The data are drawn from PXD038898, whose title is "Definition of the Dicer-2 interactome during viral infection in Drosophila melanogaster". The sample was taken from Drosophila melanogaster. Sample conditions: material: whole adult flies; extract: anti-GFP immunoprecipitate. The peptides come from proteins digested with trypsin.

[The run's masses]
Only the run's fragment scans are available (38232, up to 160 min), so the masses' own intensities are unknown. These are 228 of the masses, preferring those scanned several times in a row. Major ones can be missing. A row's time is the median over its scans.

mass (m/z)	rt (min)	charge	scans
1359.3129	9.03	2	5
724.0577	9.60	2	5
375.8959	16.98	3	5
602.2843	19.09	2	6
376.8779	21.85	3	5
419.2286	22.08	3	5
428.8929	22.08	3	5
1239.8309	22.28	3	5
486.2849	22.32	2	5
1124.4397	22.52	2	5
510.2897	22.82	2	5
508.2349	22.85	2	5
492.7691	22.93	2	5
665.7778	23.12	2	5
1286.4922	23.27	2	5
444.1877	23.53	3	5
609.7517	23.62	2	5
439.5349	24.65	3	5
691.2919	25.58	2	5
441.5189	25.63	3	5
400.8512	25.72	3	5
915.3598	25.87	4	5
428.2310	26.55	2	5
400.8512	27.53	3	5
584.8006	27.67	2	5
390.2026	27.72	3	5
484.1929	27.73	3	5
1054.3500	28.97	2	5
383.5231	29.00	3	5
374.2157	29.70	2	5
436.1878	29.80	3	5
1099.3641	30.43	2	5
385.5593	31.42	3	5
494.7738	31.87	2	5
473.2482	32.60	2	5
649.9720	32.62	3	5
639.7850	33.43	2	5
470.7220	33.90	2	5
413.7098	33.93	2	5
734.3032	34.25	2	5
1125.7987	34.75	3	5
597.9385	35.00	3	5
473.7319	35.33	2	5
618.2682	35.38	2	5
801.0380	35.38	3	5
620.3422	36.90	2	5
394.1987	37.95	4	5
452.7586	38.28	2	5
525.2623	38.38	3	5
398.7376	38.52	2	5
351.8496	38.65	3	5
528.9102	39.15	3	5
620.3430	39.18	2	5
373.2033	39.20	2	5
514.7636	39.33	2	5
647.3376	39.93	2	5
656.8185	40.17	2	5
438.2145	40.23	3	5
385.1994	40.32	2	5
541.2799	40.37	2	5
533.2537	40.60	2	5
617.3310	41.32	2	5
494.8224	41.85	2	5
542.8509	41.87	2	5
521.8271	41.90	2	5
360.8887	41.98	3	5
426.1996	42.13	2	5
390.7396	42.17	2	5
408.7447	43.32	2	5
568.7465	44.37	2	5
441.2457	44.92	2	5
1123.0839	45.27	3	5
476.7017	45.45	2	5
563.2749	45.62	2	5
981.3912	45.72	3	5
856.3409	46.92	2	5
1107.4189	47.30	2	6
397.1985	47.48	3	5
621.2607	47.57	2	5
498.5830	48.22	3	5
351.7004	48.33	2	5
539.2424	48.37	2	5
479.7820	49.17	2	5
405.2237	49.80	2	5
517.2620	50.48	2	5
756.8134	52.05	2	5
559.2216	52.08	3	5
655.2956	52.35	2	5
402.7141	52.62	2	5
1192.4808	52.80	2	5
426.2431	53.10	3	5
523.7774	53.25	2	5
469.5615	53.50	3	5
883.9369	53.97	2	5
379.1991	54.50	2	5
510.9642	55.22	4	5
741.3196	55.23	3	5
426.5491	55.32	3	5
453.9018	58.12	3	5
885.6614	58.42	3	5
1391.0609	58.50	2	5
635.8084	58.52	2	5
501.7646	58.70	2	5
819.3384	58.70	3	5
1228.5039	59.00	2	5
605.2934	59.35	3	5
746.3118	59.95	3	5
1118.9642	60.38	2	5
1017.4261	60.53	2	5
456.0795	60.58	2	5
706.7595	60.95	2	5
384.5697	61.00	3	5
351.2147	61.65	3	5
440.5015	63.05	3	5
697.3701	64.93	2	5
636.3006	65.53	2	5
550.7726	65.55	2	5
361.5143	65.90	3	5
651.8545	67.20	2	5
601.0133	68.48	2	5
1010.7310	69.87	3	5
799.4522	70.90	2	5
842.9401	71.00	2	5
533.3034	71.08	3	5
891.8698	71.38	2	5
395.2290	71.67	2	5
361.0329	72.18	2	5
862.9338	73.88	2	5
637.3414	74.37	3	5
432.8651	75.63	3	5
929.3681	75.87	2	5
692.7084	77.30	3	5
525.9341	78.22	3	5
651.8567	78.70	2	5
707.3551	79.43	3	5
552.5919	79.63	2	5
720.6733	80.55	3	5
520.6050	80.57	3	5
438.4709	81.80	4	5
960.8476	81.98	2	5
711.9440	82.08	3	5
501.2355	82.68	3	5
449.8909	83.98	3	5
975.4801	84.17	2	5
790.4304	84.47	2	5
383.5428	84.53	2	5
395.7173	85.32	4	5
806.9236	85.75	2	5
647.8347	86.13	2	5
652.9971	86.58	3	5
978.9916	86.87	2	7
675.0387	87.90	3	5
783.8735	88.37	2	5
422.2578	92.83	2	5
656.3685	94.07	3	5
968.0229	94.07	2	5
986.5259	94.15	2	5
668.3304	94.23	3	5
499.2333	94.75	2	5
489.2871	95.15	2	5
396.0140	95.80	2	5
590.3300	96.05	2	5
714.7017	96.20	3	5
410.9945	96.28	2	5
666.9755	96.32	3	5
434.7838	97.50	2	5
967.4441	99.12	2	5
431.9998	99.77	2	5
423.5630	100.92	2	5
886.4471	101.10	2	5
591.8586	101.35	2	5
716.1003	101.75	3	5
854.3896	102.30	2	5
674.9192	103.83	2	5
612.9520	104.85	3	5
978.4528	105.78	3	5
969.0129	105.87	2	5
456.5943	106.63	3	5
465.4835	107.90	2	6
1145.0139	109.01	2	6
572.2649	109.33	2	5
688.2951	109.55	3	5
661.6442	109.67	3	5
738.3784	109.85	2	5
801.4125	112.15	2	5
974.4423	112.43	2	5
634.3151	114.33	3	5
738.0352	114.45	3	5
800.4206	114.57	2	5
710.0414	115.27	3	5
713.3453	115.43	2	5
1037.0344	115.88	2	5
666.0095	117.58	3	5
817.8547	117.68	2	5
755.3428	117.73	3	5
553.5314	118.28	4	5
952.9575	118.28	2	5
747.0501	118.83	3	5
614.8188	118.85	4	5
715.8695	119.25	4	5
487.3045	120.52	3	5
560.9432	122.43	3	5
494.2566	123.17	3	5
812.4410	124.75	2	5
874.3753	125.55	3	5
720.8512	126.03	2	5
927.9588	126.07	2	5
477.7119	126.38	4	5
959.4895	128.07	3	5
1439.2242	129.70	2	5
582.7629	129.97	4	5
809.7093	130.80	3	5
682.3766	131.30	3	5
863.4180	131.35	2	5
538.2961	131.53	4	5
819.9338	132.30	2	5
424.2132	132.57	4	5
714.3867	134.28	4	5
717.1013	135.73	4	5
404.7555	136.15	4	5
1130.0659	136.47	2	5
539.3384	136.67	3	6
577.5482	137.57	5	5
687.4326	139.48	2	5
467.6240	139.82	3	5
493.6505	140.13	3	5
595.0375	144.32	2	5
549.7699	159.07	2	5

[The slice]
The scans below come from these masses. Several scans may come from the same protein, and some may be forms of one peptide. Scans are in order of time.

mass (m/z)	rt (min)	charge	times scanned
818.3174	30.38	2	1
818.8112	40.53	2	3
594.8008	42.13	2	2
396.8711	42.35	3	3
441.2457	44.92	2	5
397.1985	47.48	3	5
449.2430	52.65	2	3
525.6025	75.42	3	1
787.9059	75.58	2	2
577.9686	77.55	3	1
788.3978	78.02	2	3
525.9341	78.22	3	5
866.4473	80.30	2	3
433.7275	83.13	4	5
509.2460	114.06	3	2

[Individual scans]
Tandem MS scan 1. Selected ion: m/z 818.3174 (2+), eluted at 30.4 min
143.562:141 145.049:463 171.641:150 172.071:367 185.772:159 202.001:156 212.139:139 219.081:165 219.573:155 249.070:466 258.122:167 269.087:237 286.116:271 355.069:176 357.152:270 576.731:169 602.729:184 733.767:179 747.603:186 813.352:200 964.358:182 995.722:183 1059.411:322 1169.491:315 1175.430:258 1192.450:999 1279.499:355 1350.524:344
Ion assignments:
b2 172.07
internal SM 219.08
y2 249.07
a3 258.12
b3-NH3 269.09
b3 286.12
b4 357.15
b11-NH3++ 576.73
b11 1169.49
y10-NH3 1175.43
y10 1192.45
y11 1279.50
y12 1350.52
Peptide matches:
- NGNASPDRNNESMDD, strong, 90%

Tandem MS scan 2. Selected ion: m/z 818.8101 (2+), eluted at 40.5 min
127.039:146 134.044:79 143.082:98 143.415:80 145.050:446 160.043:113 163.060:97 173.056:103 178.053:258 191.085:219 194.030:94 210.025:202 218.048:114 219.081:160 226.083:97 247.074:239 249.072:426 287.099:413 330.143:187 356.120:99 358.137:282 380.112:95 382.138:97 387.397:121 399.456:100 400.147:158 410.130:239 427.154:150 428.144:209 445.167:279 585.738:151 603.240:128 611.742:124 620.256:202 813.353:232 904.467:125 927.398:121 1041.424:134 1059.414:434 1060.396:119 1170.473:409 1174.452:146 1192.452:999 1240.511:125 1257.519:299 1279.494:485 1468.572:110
Against scan 1, the neutral mass is about 0.99 Da heavier. The peaks in common include that scan's y2, y10 and y11. Shifted by that mass: scan 1's b2 to 173.06, b3 to 287.10, b4 to 358.14, b11 to 1170.47.
Ion assignments:
y1 134.04
b2 173.06
internal SM-CO 191.09
internal SM 219.08
internal MD 247.07
y2 249.07
b3 287.10
a4 330.14
b4 358.14
y3 380.11
b5-H2O 427.15
b5-NH3 428.14
b5 445.17
b11++ 585.74
b12-H2O++ 620.26
b8 813.35
b9 927.40
b10 1041.42
b11 1170.47
y10-H2O 1174.45
y10 1192.45
b12 1257.52
y11 1279.49
Peptide matches:
- N(deam)GNASPDRNNESMDD, strong, 95%

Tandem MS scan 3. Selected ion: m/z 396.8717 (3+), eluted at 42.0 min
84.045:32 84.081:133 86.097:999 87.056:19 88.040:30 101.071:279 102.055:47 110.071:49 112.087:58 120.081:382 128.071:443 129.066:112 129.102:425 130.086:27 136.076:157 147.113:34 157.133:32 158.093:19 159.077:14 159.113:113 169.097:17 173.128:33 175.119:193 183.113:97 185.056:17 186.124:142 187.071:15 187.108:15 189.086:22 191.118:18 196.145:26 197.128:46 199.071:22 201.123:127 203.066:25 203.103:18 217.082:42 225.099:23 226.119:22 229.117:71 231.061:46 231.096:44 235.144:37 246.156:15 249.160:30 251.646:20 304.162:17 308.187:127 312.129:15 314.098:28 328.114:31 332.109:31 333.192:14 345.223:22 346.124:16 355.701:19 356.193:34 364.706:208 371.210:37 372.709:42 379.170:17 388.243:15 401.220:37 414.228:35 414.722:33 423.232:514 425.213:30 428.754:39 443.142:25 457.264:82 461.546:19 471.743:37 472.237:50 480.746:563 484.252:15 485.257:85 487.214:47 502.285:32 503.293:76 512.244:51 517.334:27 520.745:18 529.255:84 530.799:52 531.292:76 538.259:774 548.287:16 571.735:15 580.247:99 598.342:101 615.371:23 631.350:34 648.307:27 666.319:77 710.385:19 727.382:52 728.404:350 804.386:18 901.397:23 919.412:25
Ion assignments:
imm E-H2O 84.05
imm L/I 86.10
imm N 87.06
imm D 88.04
imm E 102.06
imm R-NH3 112.09
y1-NH3 158.09
y1 175.12
internal DT-CO 189.09
internal DT-H2O 199.07
a2 201.12
internal DD-CO 203.07
internal TE-CO 203.10
internal DT 217.08
b2 229.12
internal DD 231.06
internal TE 231.10
y4++ 251.65
y5++ 308.19
internal DDT-H2O 314.10
internal DTE-H2O 328.11
internal DDT 332.11
internal DTE 346.12
y6++ 372.71
y3 388.24
y7-H2O++ 414.23
y7-NH3++ 414.72
y7++ 423.23
y8-H2O++ 471.74
y8-NH3++ 472.24
y8++ 480.75
y4-NH3 485.26
y4 502.29
y9-H2O++ 529.26
y9++ 538.26
y5-NH3 598.34
y5 615.37
y6-NH3 727.38
Peptide matches:
- LDDTELNGRR, very strong, 99%

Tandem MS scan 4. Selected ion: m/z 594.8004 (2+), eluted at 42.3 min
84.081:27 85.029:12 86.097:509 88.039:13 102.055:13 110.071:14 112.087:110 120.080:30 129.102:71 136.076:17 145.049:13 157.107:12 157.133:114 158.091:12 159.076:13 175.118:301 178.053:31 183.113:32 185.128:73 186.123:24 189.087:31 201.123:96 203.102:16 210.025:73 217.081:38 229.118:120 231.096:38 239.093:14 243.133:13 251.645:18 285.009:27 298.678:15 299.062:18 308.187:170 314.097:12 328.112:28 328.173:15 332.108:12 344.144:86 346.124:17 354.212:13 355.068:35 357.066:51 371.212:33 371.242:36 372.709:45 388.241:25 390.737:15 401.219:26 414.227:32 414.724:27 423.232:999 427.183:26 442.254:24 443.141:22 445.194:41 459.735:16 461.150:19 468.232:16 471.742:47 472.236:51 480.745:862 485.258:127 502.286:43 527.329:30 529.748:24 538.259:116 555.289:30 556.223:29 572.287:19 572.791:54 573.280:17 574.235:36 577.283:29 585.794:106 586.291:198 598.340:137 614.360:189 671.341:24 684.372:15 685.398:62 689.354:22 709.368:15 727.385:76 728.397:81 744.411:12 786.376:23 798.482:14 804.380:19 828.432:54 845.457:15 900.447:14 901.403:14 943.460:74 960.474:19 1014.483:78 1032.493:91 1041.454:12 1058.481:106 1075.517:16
The same neutral mass as scan 3, at another charge and at about the same time. Recurring here: that scan's y1, y3, y4, y5++, y6++, y7++, y8++ and y9++.
Ion assignments:
imm L/I 86.10
imm D 88.04
imm E 102.06
imm R-NH3 112.09
y1-H2O 157.11
y1-NH3 158.09
y1 175.12
internal DT-CO 189.09
a2 201.12
internal TE-CO 203.10
internal DT 217.08
b2 229.12
internal TE 231.10
internal EL 243.13
y5++ 308.19
internal DDT-H2O 314.10
internal DTE-H2O 328.11
internal NGR 328.17
internal DDT 332.11
b3 344.14
internal DTE 346.12
y3-NH3 371.21
y6++ 372.71
y3 388.24
y7-H2O++ 414.23
y7-NH3++ 414.72
y7++ 423.23
b4-H2O 427.18
b4 445.19
internal DDTE 461.15
y8-H2O++ 471.74
y8-NH3++ 472.24
y8++ 480.75
y4-NH3 485.26
y4 502.29
y9-NH3++ 529.75
y9++ 538.26
b5-H2O 556.22
b5 574.24
prec-H2O++ 585.79
prec-NH3++ 586.29
y5-NH3 598.34
y6-NH3 727.39
y6 744.41
y7-NH3 828.43
y7 845.46
y8-NH3 943.46
b9 1014.48
y9-NH3 1058.48
y9 1075.52
Peptide matches:
- LDDTELNGRR, very strong, 99%

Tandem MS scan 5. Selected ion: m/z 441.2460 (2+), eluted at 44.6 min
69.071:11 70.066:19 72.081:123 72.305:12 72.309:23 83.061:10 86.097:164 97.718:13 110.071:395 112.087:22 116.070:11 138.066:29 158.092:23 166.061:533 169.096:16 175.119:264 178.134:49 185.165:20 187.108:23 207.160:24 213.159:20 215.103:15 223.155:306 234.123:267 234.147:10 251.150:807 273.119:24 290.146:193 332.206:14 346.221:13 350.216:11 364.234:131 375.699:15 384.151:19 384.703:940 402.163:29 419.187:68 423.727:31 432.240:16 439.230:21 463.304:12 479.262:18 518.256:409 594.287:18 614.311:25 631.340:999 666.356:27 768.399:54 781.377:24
Ion assignments:
imm V 72.08
imm L/I 86.10
imm H 110.07
imm R-NH3 112.09
y1-NH3 158.09
y1 175.12
internal LV-CO 185.17
internal LV 213.16
a2 223.16
b2 251.15
y2-NH3 273.12
y2 290.15
b3-H2O 346.22
internal HLV 350.22
b3 364.23
y6-H2O++ 375.70
y6++ 384.70
y3-NH3 402.16
y3 419.19
prec-H2O++ 432.24
b4 463.30
internal HLVE 479.26
y4 518.26
y5-NH3 614.31
y5 631.34
y6 768.40
Peptide matches:
- IHLVEDR, very strong, 99%

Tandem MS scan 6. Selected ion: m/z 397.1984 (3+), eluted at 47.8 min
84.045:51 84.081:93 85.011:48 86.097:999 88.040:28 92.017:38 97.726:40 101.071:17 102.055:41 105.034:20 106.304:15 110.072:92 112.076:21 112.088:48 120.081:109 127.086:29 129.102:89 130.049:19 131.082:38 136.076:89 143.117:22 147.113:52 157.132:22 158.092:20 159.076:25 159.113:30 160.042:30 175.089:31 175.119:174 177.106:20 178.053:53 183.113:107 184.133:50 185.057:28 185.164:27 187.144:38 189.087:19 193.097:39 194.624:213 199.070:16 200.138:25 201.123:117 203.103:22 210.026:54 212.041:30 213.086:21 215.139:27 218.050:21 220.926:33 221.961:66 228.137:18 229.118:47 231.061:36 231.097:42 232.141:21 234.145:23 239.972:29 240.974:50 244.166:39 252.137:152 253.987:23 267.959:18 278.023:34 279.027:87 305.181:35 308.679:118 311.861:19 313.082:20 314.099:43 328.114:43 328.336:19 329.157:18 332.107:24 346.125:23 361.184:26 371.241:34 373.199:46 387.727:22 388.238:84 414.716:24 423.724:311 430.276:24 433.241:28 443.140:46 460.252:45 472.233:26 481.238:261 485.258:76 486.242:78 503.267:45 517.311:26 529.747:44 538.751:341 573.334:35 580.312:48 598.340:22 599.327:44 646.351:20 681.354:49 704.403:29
Relative to scan 3, the neutral mass is about 0.98 Da heavier. Recurring here: scan 3's b2, y1 and y3. Moved by the same mass, divided by the ion's charge: scan 3's y4 to 503.27, y4++ to 252.14, y5++ to 308.68, y6++ to 373.20, y7++ to 423.72.
Ion assignments:
imm E-H2O 84.05
imm L/I 86.10
imm D 88.04
imm E 102.06
imm R-NH3 112.09
y1-NH3 158.09
y1 175.12
y3++ 194.62
a2 201.12
internal TE-CO 203.10
internal TE-H2O 213.09
b2 229.12
internal DD 231.06
internal TE 231.10
y4++ 252.14
y5++ 308.68
internal DDT-H2O 314.10
internal DTE-H2O 328.11
internal N(deam)GR 329.16
internal DDT 332.11
internal DTE 346.13
y6++ 373.20
y3 388.24
y7-H2O++ 414.72
y7++ 423.72
y8-H2O++ 472.23
y8++ 481.24
y4-H2O 485.26
y4-NH3 486.24
y4 503.27
y9-H2O++ 529.75
y9++ 538.75
y5-NH3 599.33
Peptide matches:
- LDDTELN(deam)GRR, very strong, 99%

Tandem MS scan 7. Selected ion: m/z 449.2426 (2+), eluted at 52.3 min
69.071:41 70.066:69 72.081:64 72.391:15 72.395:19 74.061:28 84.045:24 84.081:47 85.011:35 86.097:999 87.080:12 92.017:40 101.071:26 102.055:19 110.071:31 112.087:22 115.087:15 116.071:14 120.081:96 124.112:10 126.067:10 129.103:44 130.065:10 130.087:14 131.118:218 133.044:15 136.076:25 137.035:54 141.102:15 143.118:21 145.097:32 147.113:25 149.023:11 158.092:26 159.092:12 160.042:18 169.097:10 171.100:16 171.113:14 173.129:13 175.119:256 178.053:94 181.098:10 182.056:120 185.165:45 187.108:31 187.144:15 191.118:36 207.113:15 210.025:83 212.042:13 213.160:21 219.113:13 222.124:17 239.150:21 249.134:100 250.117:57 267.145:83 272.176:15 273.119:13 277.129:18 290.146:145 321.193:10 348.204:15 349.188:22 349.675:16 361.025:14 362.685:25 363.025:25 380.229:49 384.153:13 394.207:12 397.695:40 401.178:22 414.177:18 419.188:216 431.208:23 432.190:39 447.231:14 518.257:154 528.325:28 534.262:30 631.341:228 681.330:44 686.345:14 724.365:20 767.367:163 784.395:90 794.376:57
Compared with scan 5, this peptide measures about 15.99 Da heavier. Recurring here: scan 5's y1, y2, y3, y4 and y5. Shifted by that mass: that scan's b2 to 267.15, b3 to 380.23, y6 to 784.40.
Ion assignments:
imm V 72.08
imm E-H2O 84.05
imm L/I 86.10
imm E 102.06
imm H 110.07
imm R-NH3 112.09
y1-NH3 158.09
y1 175.12
internal LV-CO 185.17
internal LV 213.16
a2 239.15
b2-H2O 249.13
b2 267.15
y2-NH3 273.12
y2 290.15
b3 380.23
y3-H2O 401.18
y3 419.19
y4 518.26
y5 631.34
y6-NH3 767.37
y6 784.40
Peptide matches:
- IH(ox)LVEDR, strong, 90%

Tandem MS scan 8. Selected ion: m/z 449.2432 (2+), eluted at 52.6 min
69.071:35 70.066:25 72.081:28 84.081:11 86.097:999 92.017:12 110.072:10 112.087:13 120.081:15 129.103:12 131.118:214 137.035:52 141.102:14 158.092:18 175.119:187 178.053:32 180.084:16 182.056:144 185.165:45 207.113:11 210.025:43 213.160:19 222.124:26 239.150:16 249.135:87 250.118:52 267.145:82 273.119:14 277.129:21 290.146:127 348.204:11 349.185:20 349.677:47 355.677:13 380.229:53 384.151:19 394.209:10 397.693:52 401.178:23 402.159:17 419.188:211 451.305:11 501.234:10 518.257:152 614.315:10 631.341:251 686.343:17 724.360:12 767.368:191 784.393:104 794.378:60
Same precursor as scan 7 and at about the same time. Recurring here: scan 7's b2, b3, y1, y2, y3, y4, y5 and y6.
Ion assignments:
imm V 72.08
imm L/I 86.10
imm H 110.07
imm R-NH3 112.09
y1-NH3 158.09
y1 175.12
internal LV-CO 185.17
internal LV 213.16
a2 239.15
b2-H2O 249.14
b2 267.15
y2-NH3 273.12
y2 290.15
b3 380.23
y3-H2O 401.18
y3-NH3 402.16
y3 419.19
y4-NH3 501.23
y4 518.26
y5-NH3 614.32
y5 631.34
y6-NH3 767.37
y6 784.39
Peptide matches:
- IH(ox)LVEDR, strong, 90%

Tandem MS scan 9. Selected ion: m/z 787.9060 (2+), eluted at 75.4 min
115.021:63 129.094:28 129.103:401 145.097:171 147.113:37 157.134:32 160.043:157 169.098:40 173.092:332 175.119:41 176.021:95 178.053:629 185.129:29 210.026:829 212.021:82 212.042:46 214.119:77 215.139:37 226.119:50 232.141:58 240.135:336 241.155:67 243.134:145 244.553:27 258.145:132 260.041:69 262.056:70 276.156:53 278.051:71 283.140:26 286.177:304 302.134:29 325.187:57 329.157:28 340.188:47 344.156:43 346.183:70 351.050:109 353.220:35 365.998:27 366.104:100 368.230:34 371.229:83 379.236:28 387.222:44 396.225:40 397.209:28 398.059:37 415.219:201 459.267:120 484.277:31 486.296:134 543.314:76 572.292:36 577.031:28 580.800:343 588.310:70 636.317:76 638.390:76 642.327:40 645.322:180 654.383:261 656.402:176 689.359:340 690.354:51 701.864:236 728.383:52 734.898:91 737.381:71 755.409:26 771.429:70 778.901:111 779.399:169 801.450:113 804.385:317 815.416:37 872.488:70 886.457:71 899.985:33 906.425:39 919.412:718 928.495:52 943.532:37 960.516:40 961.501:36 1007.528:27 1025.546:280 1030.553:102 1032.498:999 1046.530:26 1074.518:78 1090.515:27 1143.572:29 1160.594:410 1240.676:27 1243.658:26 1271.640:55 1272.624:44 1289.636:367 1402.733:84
Ion assignments:
a2 145.10
internal AI-CO 157.13
b2 173.09
y1 175.12
internal AI 185.13
internal IE-CO 215.14
y2 232.14
internal EK-H2O 240.14
internal IE 243.13
internal EK 258.15
b3 286.18
y3-NH3 329.16
y3 346.18
internal IEK-H2O 353.22
internal IEK 371.23
a4 387.22
b4-H2O 397.21
b4 415.22
y4 459.27
b5 543.31
y10-NH3++ 572.29
y10++ 580.80
y5 588.31
y11-H2O++ 636.32
b6-H2O 638.39
y11++ 645.32
b6 656.40
y6 689.36
y12++ 701.86
y13-H2O++ 728.38
y13++ 737.38
b7 771.43
prec-H2O++ 778.90
prec-NH3++ 779.40
y7 804.39
b8 886.46
y8 919.41
y9 1032.50
y10-NH3 1143.57
y10 1160.59
y11 1289.64
y12 1402.73
Peptide matches:
- TAIEKLDDTELNGR, very strong, 99%

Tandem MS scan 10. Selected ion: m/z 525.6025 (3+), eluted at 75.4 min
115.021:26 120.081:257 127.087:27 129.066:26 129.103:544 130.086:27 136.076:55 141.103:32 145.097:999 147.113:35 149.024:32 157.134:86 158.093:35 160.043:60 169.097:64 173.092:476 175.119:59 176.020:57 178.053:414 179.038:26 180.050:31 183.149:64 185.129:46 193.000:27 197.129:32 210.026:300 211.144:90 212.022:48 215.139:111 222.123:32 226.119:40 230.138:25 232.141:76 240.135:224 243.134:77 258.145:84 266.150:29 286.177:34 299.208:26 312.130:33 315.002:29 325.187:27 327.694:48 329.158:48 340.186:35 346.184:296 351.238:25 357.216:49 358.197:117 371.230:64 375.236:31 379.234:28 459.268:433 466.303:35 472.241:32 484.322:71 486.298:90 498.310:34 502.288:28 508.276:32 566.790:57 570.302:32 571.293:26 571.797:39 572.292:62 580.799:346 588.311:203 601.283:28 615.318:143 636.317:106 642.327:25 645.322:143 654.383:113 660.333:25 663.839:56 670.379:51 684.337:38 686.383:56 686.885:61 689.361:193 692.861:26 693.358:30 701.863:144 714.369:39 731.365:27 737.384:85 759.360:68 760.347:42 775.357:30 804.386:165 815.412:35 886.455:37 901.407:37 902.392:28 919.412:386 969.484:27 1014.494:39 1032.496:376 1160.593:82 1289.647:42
Same neutral mass as scan 9, at another charge and at about the same time. The peaks in common include scan 9's y8, y9, y10, y10++, y11, y11++, y12++ and y13++.
Ion assignments:
a2 145.10
internal AI-CO 157.13
y1-NH3 158.09
b2 173.09
y1 175.12
internal AI 185.13
internal IE-CO 215.14
y4++ 230.14
y2 232.14
internal EK-H2O 240.14
internal IE 243.13
internal EK 258.15
b3 286.18
y3-NH3 329.16
y3 346.18
internal KLD 357.22
internal IEK 371.23
y4 459.27
internal KLDD 472.24
y5-H2O 570.30
y10-H2O++ 571.80
y10-NH3++ 572.29
y10++ 580.80
y5 588.31
b11++ 615.32
y11-H2O++ 636.32
y11++ 645.32
y6 689.36
y12-H2O++ 692.86
y12-H2O++ iso1 693.36
y12++ 701.86
y13++ 737.38
y7 804.39
b8 886.46
y8-H2O 901.41
y8-NH3 902.39
y8 919.41
b9-H2O 969.48
y9-H2O 1014.49
y9 1032.50
y10 1160.59
y11 1289.65
Peptide matches:
- TAIEKLDDTELNGR, strong, 90%

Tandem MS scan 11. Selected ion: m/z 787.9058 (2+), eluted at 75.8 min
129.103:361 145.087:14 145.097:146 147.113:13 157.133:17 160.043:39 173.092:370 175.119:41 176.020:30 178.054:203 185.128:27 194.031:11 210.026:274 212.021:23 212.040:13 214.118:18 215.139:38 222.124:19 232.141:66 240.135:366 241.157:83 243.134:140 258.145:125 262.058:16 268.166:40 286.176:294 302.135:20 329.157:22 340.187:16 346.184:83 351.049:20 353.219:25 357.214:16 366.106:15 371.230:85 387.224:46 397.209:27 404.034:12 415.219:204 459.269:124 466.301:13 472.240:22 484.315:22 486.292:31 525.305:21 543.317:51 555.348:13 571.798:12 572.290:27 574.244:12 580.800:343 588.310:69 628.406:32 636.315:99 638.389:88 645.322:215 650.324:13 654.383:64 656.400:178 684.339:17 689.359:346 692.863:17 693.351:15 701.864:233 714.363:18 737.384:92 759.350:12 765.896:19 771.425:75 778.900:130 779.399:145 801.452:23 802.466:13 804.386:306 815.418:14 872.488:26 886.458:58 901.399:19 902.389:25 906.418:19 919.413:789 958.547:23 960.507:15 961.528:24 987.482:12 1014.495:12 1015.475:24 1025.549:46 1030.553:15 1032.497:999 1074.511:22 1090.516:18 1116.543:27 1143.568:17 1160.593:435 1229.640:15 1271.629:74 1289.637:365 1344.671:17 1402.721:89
The same precursor as scan 9 and at about the same time. The peaks in common include scan 9's y9, y10, y10++, y11, y11++, y12, y12++ and y13++.
Ion assignments:
a2 145.10
internal AI-CO 157.13
b2 173.09
y1 175.12
internal AI 185.13
internal IE-CO 215.14
y2 232.14
internal EK-H2O 240.14
internal IE 243.13
internal EK 258.15
b3-H2O 268.17
b3 286.18
y3-NH3 329.16
y3 346.18
internal IEK-H2O 353.22
internal KLD 357.21
internal IEK 371.23
a4 387.22
b4-H2O 397.21
b4 415.22
y4 459.27
internal KLDD 472.24
internal IEKL 484.32
b5-H2O 525.31
b5 543.32
y10-H2O++ 571.80
y10-NH3++ 572.29
y10++ 580.80
y5 588.31
a6 628.41
y11-H2O++ 636.32
b6-H2O 638.39
y11++ 645.32
b6 656.40
y6 689.36
y12-H2O++ 692.86
y12-NH3++ 693.35
y12++ 701.86
y13++ 737.38
b7 771.43
prec-H2O++ 778.90
prec-NH3++ 779.40
y7 804.39
b8 886.46
y8-H2O 901.40
y8-NH3 902.39
y8 919.41
y9-H2O 1014.50
y9-NH3 1015.48
y9 1032.50
b10 1116.54
y10-NH3 1143.57
y10 1160.59
y11-H2O 1271.63
y11 1289.64
y12 1402.72
Peptide matches:
- TAIEKLDDTELNGR, very strong, 99%

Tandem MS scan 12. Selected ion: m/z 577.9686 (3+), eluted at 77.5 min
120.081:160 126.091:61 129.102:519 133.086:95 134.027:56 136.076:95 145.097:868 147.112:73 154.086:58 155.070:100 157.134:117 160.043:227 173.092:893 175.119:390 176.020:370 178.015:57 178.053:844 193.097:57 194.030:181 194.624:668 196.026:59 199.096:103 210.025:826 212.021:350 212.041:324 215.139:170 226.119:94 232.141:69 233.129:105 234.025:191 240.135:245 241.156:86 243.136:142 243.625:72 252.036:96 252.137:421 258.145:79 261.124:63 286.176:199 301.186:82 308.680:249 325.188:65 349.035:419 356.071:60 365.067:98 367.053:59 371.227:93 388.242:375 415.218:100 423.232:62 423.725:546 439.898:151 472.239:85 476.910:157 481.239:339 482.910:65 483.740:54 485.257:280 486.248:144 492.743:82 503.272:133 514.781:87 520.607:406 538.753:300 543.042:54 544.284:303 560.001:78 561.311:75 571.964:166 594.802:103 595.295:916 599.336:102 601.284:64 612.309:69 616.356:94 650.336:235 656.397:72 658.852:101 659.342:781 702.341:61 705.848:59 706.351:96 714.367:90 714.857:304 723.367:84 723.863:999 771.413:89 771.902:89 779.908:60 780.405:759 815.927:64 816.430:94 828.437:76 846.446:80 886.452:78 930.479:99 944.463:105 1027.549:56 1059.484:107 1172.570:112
Relative to scan 6, the neutral mass is about 542.31 Da heavier. The peaks in common include that scan's y3, y3++, y4, y4++, y5++, y7++, y8++ and y9++.
Ion assignments:
a2 145.10
b2 173.09
y1 175.12
y3++ 194.62
internal IE-CO 215.14
internal EK-H2O 240.14
internal IE 243.14
y4-NH3++ 243.63
y4++ 252.14
internal EK 258.15
b3 286.18
y5++ 308.68
internal IEK 371.23
y3 388.24
b4 415.22
y7++ 423.73
y8-H2O++ 472.24
y8++ 481.24
y12+++ 482.91
y4-H2O 485.26
y4 503.27
y13+++ 520.61
y9++ 538.75
y14+++ 544.28
prec-H2O+++ 571.96
y10++ 595.30
y5 616.36
y11-H2O++ 650.34
b6 656.40
y11++ 659.34
y12-H2O++ 714.86
y12++ 723.86
y13++ 780.41
y14++ 815.93
y14++ iso1 816.43
y7-H2O 828.44
y7 846.45
b8 886.45
Peptide matches:
- TAIEKLDDTELN(deam)GRR, very strong, 99%

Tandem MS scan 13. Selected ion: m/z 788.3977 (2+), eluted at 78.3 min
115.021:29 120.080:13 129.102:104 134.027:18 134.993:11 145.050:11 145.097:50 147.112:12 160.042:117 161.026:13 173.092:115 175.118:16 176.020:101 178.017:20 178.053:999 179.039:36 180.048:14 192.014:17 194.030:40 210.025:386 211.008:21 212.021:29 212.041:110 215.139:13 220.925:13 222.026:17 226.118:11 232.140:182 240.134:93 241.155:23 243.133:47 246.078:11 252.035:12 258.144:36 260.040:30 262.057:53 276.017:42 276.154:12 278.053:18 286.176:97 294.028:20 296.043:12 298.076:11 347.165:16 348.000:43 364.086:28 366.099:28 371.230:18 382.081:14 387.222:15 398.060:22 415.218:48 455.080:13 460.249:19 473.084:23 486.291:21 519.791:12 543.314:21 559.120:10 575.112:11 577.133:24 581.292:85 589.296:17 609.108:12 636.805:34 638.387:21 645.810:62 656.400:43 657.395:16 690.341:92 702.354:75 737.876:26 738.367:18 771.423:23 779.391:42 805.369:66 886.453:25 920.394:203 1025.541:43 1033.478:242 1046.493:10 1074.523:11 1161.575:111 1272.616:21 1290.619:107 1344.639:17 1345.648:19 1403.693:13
Relative to scan 9, this peptide measures about 0.98 Da heavier. Shared peaks include that scan's b3, b4, b5, b6, b7, b8, y1 and y2. Shifted by that mass: that scan's y3 to 347.17, y4 to 460.25, y5 to 589.30, y6 to 690.34, y7 to 805.37.
Ion assignments:
a2 145.10
b2 173.09
y1 175.12
y2 232.14
b3 286.18
y3 347.17
internal IEK 371.23
a4 387.22
b4 415.22
y4 460.25
b5 543.31
y10++ 581.29
y5 589.30
y11-H2O++ 636.81
b6-H2O 638.39
y11++ 645.81
b6 656.40
y6 690.34
y12++ 702.35
y13++ 737.88
b7 771.42
prec-H2O++ 779.39
y7 805.37
b8 886.45
y8 920.39
y9 1033.48
y10 1161.58
y11-H2O 1272.62
y11 1290.62
b12 1344.64
b12 iso1 1345.65
y12 1403.69
Peptide matches:
- TAIEKLDDTELN(deam)GR, very strong, 99%

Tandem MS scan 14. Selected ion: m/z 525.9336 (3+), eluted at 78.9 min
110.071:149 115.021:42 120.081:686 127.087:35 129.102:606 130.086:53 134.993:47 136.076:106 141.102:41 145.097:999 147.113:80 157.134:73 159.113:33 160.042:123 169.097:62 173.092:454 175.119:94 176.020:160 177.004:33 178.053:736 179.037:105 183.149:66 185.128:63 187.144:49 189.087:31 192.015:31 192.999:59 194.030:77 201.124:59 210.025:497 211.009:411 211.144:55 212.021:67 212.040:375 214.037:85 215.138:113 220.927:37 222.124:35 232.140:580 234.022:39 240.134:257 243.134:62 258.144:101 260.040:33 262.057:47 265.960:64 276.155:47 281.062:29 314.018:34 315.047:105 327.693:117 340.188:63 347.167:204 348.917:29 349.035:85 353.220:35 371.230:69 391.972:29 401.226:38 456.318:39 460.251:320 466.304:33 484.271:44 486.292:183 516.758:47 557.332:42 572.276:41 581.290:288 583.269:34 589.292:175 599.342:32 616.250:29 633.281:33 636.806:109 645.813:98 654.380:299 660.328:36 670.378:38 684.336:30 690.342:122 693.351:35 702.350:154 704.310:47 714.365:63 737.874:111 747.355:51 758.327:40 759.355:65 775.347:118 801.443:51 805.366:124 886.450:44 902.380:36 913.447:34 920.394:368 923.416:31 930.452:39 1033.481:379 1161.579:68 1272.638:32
Same neutral mass as scan 13, in a different charge state. The peaks in common include that scan's y7, y8, y9, y10, y10++, y11++, y12++ and y13++.
Ion assignments:
a2 145.10
b2 173.09
y1 175.12
y2 232.14
y3 347.17
internal IEK-H2O 353.22
internal IEK 371.23
y4 460.25
y10++ 581.29
y5 589.29
y11-H2O++ 636.81
y11++ 645.81
y6 690.34
y12-H2O++ 693.35
y12++ 702.35
y13++ 737.87
y7 805.37
b8 886.45
y8-H2O 902.38
y8 920.39
y9 1033.48
y10 1161.58
Peptide matches:
- TAIEKLDDTELN(deam)GR, very strong, 99%

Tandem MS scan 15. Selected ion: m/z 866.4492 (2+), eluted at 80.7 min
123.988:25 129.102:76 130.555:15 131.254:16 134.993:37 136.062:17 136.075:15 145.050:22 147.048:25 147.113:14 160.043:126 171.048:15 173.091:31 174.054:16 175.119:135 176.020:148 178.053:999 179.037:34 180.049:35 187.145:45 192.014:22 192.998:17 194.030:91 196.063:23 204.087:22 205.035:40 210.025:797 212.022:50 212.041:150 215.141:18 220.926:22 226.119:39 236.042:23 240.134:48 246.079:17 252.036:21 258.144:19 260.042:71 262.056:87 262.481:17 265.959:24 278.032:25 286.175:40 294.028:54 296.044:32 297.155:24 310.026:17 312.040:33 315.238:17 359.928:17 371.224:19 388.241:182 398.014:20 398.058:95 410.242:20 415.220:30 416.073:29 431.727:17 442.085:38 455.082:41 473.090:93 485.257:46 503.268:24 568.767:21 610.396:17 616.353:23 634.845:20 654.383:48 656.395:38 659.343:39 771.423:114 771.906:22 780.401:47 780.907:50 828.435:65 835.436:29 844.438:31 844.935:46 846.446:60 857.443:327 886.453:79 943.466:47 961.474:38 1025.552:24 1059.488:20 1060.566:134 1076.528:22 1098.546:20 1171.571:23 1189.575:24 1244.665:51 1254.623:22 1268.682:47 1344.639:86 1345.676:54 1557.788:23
The same neutral mass as scan 12, in a different charge state, but 3 min later. The peaks in common include that scan's b8, y1, y3, y4, y5, y7, y11++ and y13++.
Ion assignments:
b2 173.09
y1 175.12
b3 286.18
y3 388.24
b4 415.22
b9-H2O++ 485.26
y4 503.27
y5 616.35
b6 656.40
y11++ 659.34
b7 771.42
y13-NH3++ 771.91
y13++ 780.40
y13++ iso1 780.91
y7-H2O 828.44
y7 846.45
prec-H2O++ 857.44
b8 886.45
y8-H2O 943.47
y8 961.47
y9-NH3 1059.49
b10-H2O 1098.55
y10-H2O 1171.57
y10 1189.58
b12 1344.64
b14 1557.79
Peptide matches:
- TAIEKLDDTELN(deam)GRR, very strong, 99%

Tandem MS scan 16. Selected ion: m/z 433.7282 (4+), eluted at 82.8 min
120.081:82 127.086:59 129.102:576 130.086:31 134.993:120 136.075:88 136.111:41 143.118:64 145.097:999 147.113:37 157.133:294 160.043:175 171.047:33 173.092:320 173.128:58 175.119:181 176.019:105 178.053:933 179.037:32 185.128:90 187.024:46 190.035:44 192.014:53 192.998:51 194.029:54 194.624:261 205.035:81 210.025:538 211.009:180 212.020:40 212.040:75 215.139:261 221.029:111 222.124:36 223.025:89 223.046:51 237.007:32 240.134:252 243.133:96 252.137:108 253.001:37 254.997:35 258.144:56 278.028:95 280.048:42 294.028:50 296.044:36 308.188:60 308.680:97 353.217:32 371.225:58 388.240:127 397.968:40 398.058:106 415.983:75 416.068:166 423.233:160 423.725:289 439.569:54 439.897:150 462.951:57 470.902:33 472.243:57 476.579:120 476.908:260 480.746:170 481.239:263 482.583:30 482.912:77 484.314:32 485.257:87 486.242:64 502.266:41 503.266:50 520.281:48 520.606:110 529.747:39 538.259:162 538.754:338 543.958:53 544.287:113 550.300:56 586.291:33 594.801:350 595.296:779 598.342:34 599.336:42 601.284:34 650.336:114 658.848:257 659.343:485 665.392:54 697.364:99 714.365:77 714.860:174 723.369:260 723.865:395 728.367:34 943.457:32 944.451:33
Same neutral mass as scan 15, in a different charge state, but 2 min later. Shared peaks include scan 15's b2, y1, y3, y4 and y11++.
Ion assignments:
y3+++ 130.09
a2 145.10
internal AI-CO 157.13
b2 173.09
y1 175.12
internal AI 185.13
y3++ 194.62
internal IE-CO 215.14
internal EK-H2O 240.13
internal IE 243.13
y4++ 252.14
internal EK 258.14
y5++ 308.68
y3 388.24
y7++ 423.73
y11+++ 439.90
internal KLDD 472.24
y8++ 481.24
y12+++ 482.91
internal IEKL 484.31
b9-H2O++ 485.26
y4-NH3 486.24
y4 503.27
y13+++ 520.61
y9-H2O++ 529.75
y9++ 538.75
y14+++ 544.29
y10-H2O++ 586.29
y10++ 595.30
y5-NH3 599.34
y11-H2O++ 650.34
y11++ 659.34
y12-H2O++ 714.86
y12++ 723.87
y6-NH3 728.37
y8-H2O 943.46
y8-NH3 944.45
Peptide matches:
- TAIEKLDDTELN(deam)GRR, very strong, 99%

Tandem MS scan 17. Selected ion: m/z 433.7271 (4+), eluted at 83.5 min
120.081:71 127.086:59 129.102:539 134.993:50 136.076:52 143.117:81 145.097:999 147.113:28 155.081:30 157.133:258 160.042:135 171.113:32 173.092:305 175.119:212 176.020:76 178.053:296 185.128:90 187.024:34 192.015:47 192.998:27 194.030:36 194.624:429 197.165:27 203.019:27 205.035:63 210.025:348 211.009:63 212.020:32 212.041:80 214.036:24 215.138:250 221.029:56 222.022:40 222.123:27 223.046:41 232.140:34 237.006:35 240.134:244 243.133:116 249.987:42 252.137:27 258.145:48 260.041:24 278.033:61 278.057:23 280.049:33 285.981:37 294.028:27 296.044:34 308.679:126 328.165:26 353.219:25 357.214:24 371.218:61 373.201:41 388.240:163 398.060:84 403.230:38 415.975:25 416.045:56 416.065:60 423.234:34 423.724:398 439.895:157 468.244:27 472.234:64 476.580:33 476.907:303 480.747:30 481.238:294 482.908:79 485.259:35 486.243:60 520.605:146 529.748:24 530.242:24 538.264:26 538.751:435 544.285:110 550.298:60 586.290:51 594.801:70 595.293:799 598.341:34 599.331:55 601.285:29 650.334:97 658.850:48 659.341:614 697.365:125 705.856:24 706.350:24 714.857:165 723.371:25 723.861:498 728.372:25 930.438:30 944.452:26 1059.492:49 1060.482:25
Same precursor as scan 16. Recurring here: that scan's y9++, y10++, y11++, y11+++, y12++, y12+++, y13+++ and y14+++.
Ion assignments:
a2 145.10
b2-H2O 155.08
internal AI-CO 157.13
b2 173.09
y1 175.12
internal AI 185.13
y3++ 194.62
internal IE-CO 215.14
internal EK-H2O 240.13
internal IE 243.13
y4++ 252.14
internal EK 258.15
y5++ 308.68
internal KLD 357.21
y3-NH3 371.22
y6++ 373.20
y3 388.24
y7++ 423.72
y11+++ 439.90
y8-H2O++ 472.23
y8++ 481.24
y12+++ 482.91
y4-H2O 485.26
y4-NH3 486.24
y13+++ 520.61
y9-H2O++ 529.75
y9-NH3++ 530.24
y9++ 538.75
y14+++ 544.29
y10-H2O++ 586.29
y10++ 595.29
y5-NH3 599.33
y11-H2O++ 650.33
y11++ 659.34
y12-H2O++ 714.86
y12++ 723.86
y6-NH3 728.37
Peptide matches:
- TAIEKLDDTELN(deam)GRR, very strong, 99%

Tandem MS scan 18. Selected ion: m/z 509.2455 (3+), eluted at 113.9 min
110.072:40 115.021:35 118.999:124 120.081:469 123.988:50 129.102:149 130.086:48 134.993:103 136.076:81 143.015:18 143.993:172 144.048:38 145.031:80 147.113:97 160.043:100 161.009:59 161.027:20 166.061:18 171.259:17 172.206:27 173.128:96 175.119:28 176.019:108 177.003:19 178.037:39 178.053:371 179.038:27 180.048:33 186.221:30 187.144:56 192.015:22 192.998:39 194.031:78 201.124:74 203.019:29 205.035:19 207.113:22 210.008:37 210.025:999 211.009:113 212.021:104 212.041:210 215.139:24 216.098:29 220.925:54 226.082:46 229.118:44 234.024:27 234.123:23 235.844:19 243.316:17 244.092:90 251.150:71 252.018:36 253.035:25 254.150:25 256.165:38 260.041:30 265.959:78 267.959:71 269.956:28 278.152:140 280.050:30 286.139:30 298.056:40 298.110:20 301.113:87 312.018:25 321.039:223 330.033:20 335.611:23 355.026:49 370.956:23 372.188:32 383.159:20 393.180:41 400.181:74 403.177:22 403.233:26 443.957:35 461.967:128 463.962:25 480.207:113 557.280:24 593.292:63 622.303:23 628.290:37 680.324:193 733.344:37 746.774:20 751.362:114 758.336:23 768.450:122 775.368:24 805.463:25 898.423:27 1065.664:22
Ion assignments:
imm F 120.08
y1-H2O 129.10
y1-NH3 130.09
y1 147.11
a2 216.10
b2-H2O 226.08
b2 244.09
internal GVV 256.17
y2 278.15
internal EGV 286.14
b3 301.11
a4 372.19
b4-NH3 383.16
y3 393.18
b4 400.18
internal SLSD 403.18
y4 480.21
y5 593.29
b6 628.29
y6 680.32
y7-H2O 733.34
y7 751.36
b7-NH3 758.34
y8 898.42
Peptide matches:
- NEGVVEFASLSDMK, very strong, 99%

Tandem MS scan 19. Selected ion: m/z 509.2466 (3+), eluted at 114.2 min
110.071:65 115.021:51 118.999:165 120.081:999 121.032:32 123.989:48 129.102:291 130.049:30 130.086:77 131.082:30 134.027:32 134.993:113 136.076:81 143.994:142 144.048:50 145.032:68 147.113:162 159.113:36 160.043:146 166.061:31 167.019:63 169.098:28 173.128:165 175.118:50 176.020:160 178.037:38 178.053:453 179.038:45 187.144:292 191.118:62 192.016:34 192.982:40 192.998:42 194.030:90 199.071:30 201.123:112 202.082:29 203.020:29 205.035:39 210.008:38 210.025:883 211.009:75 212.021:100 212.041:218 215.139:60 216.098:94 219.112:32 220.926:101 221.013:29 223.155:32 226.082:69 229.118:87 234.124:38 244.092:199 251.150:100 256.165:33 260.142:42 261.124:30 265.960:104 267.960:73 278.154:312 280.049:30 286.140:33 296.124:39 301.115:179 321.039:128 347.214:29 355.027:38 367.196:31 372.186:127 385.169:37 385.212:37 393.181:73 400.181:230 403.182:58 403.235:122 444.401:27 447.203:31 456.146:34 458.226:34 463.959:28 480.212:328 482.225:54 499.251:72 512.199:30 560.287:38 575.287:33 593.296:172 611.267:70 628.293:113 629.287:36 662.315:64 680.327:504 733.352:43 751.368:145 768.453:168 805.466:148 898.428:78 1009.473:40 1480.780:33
Same precursor as scan 18 and at about the same time. Shared peaks include scan 18's y1, y2, y3, y4, y5, y6, y7 and y8.
Ion assignments:
imm F 120.08
y1-H2O 129.10
y1-NH3 130.09
y1 147.11
a2 216.10
b2-H2O 226.08
b2 244.09
internal GVV 256.17
y2-H2O 260.14
y2-NH3 261.12
y2 278.15
internal EGV 286.14
b3 301.12
a4 372.19
y3 393.18
b4 400.18
internal SLSD 403.18
y4 480.21
b5-NH3 482.23
b5 499.25
y5-H2O 575.29
y5 593.30
b6-NH3 611.27
b6 628.29
y6-H2O 662.32
y6 680.33
y7-H2O 733.35
y7 751.37
y8 898.43
y9-H2O 1009.47
Peptide matches:
- NEGVVEFASLSDMK, very strong, 99%

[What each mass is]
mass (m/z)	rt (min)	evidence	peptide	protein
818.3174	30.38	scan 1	NGNASPDRNNESMDD	B52
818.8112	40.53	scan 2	N(deam)GNASPDRNNESMDD	B52
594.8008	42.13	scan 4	LDDTELNGRR	B52
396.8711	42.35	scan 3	LDDTELNGRR	B52
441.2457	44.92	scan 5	IHLVEDR	B52
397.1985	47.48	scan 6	LDDTELN(deam)GRR	B52
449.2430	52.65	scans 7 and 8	IH(ox)LVEDR	B52
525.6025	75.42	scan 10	TAIEKLDDTELNGR	B52
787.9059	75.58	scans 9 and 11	TAIEKLDDTELNGR	B52
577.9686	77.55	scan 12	TAIEKLDDTELN(deam)GRR	B52
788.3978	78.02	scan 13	TAIEKLDDTELN(deam)GR	B52
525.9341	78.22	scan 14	TAIEKLDDTELN(deam)GR	B52
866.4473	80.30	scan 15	TAIEKLDDTELN(deam)GRR	B52
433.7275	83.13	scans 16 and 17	TAIEKLDDTELN(deam)GRR	B52
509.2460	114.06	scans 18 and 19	NEGVVEFASLSDMK	B52

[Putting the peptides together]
- Scans 1, 2, 3, 4, 5, 6, 7, 8, 9, 10, 11, 12, 13, 14, 15, 16, 17, 18 and 19: 6 peptides of Serine-arginine protein 55 (B52, P26686). These scans cover residues 157-192 and 362-376 of its 376 residues.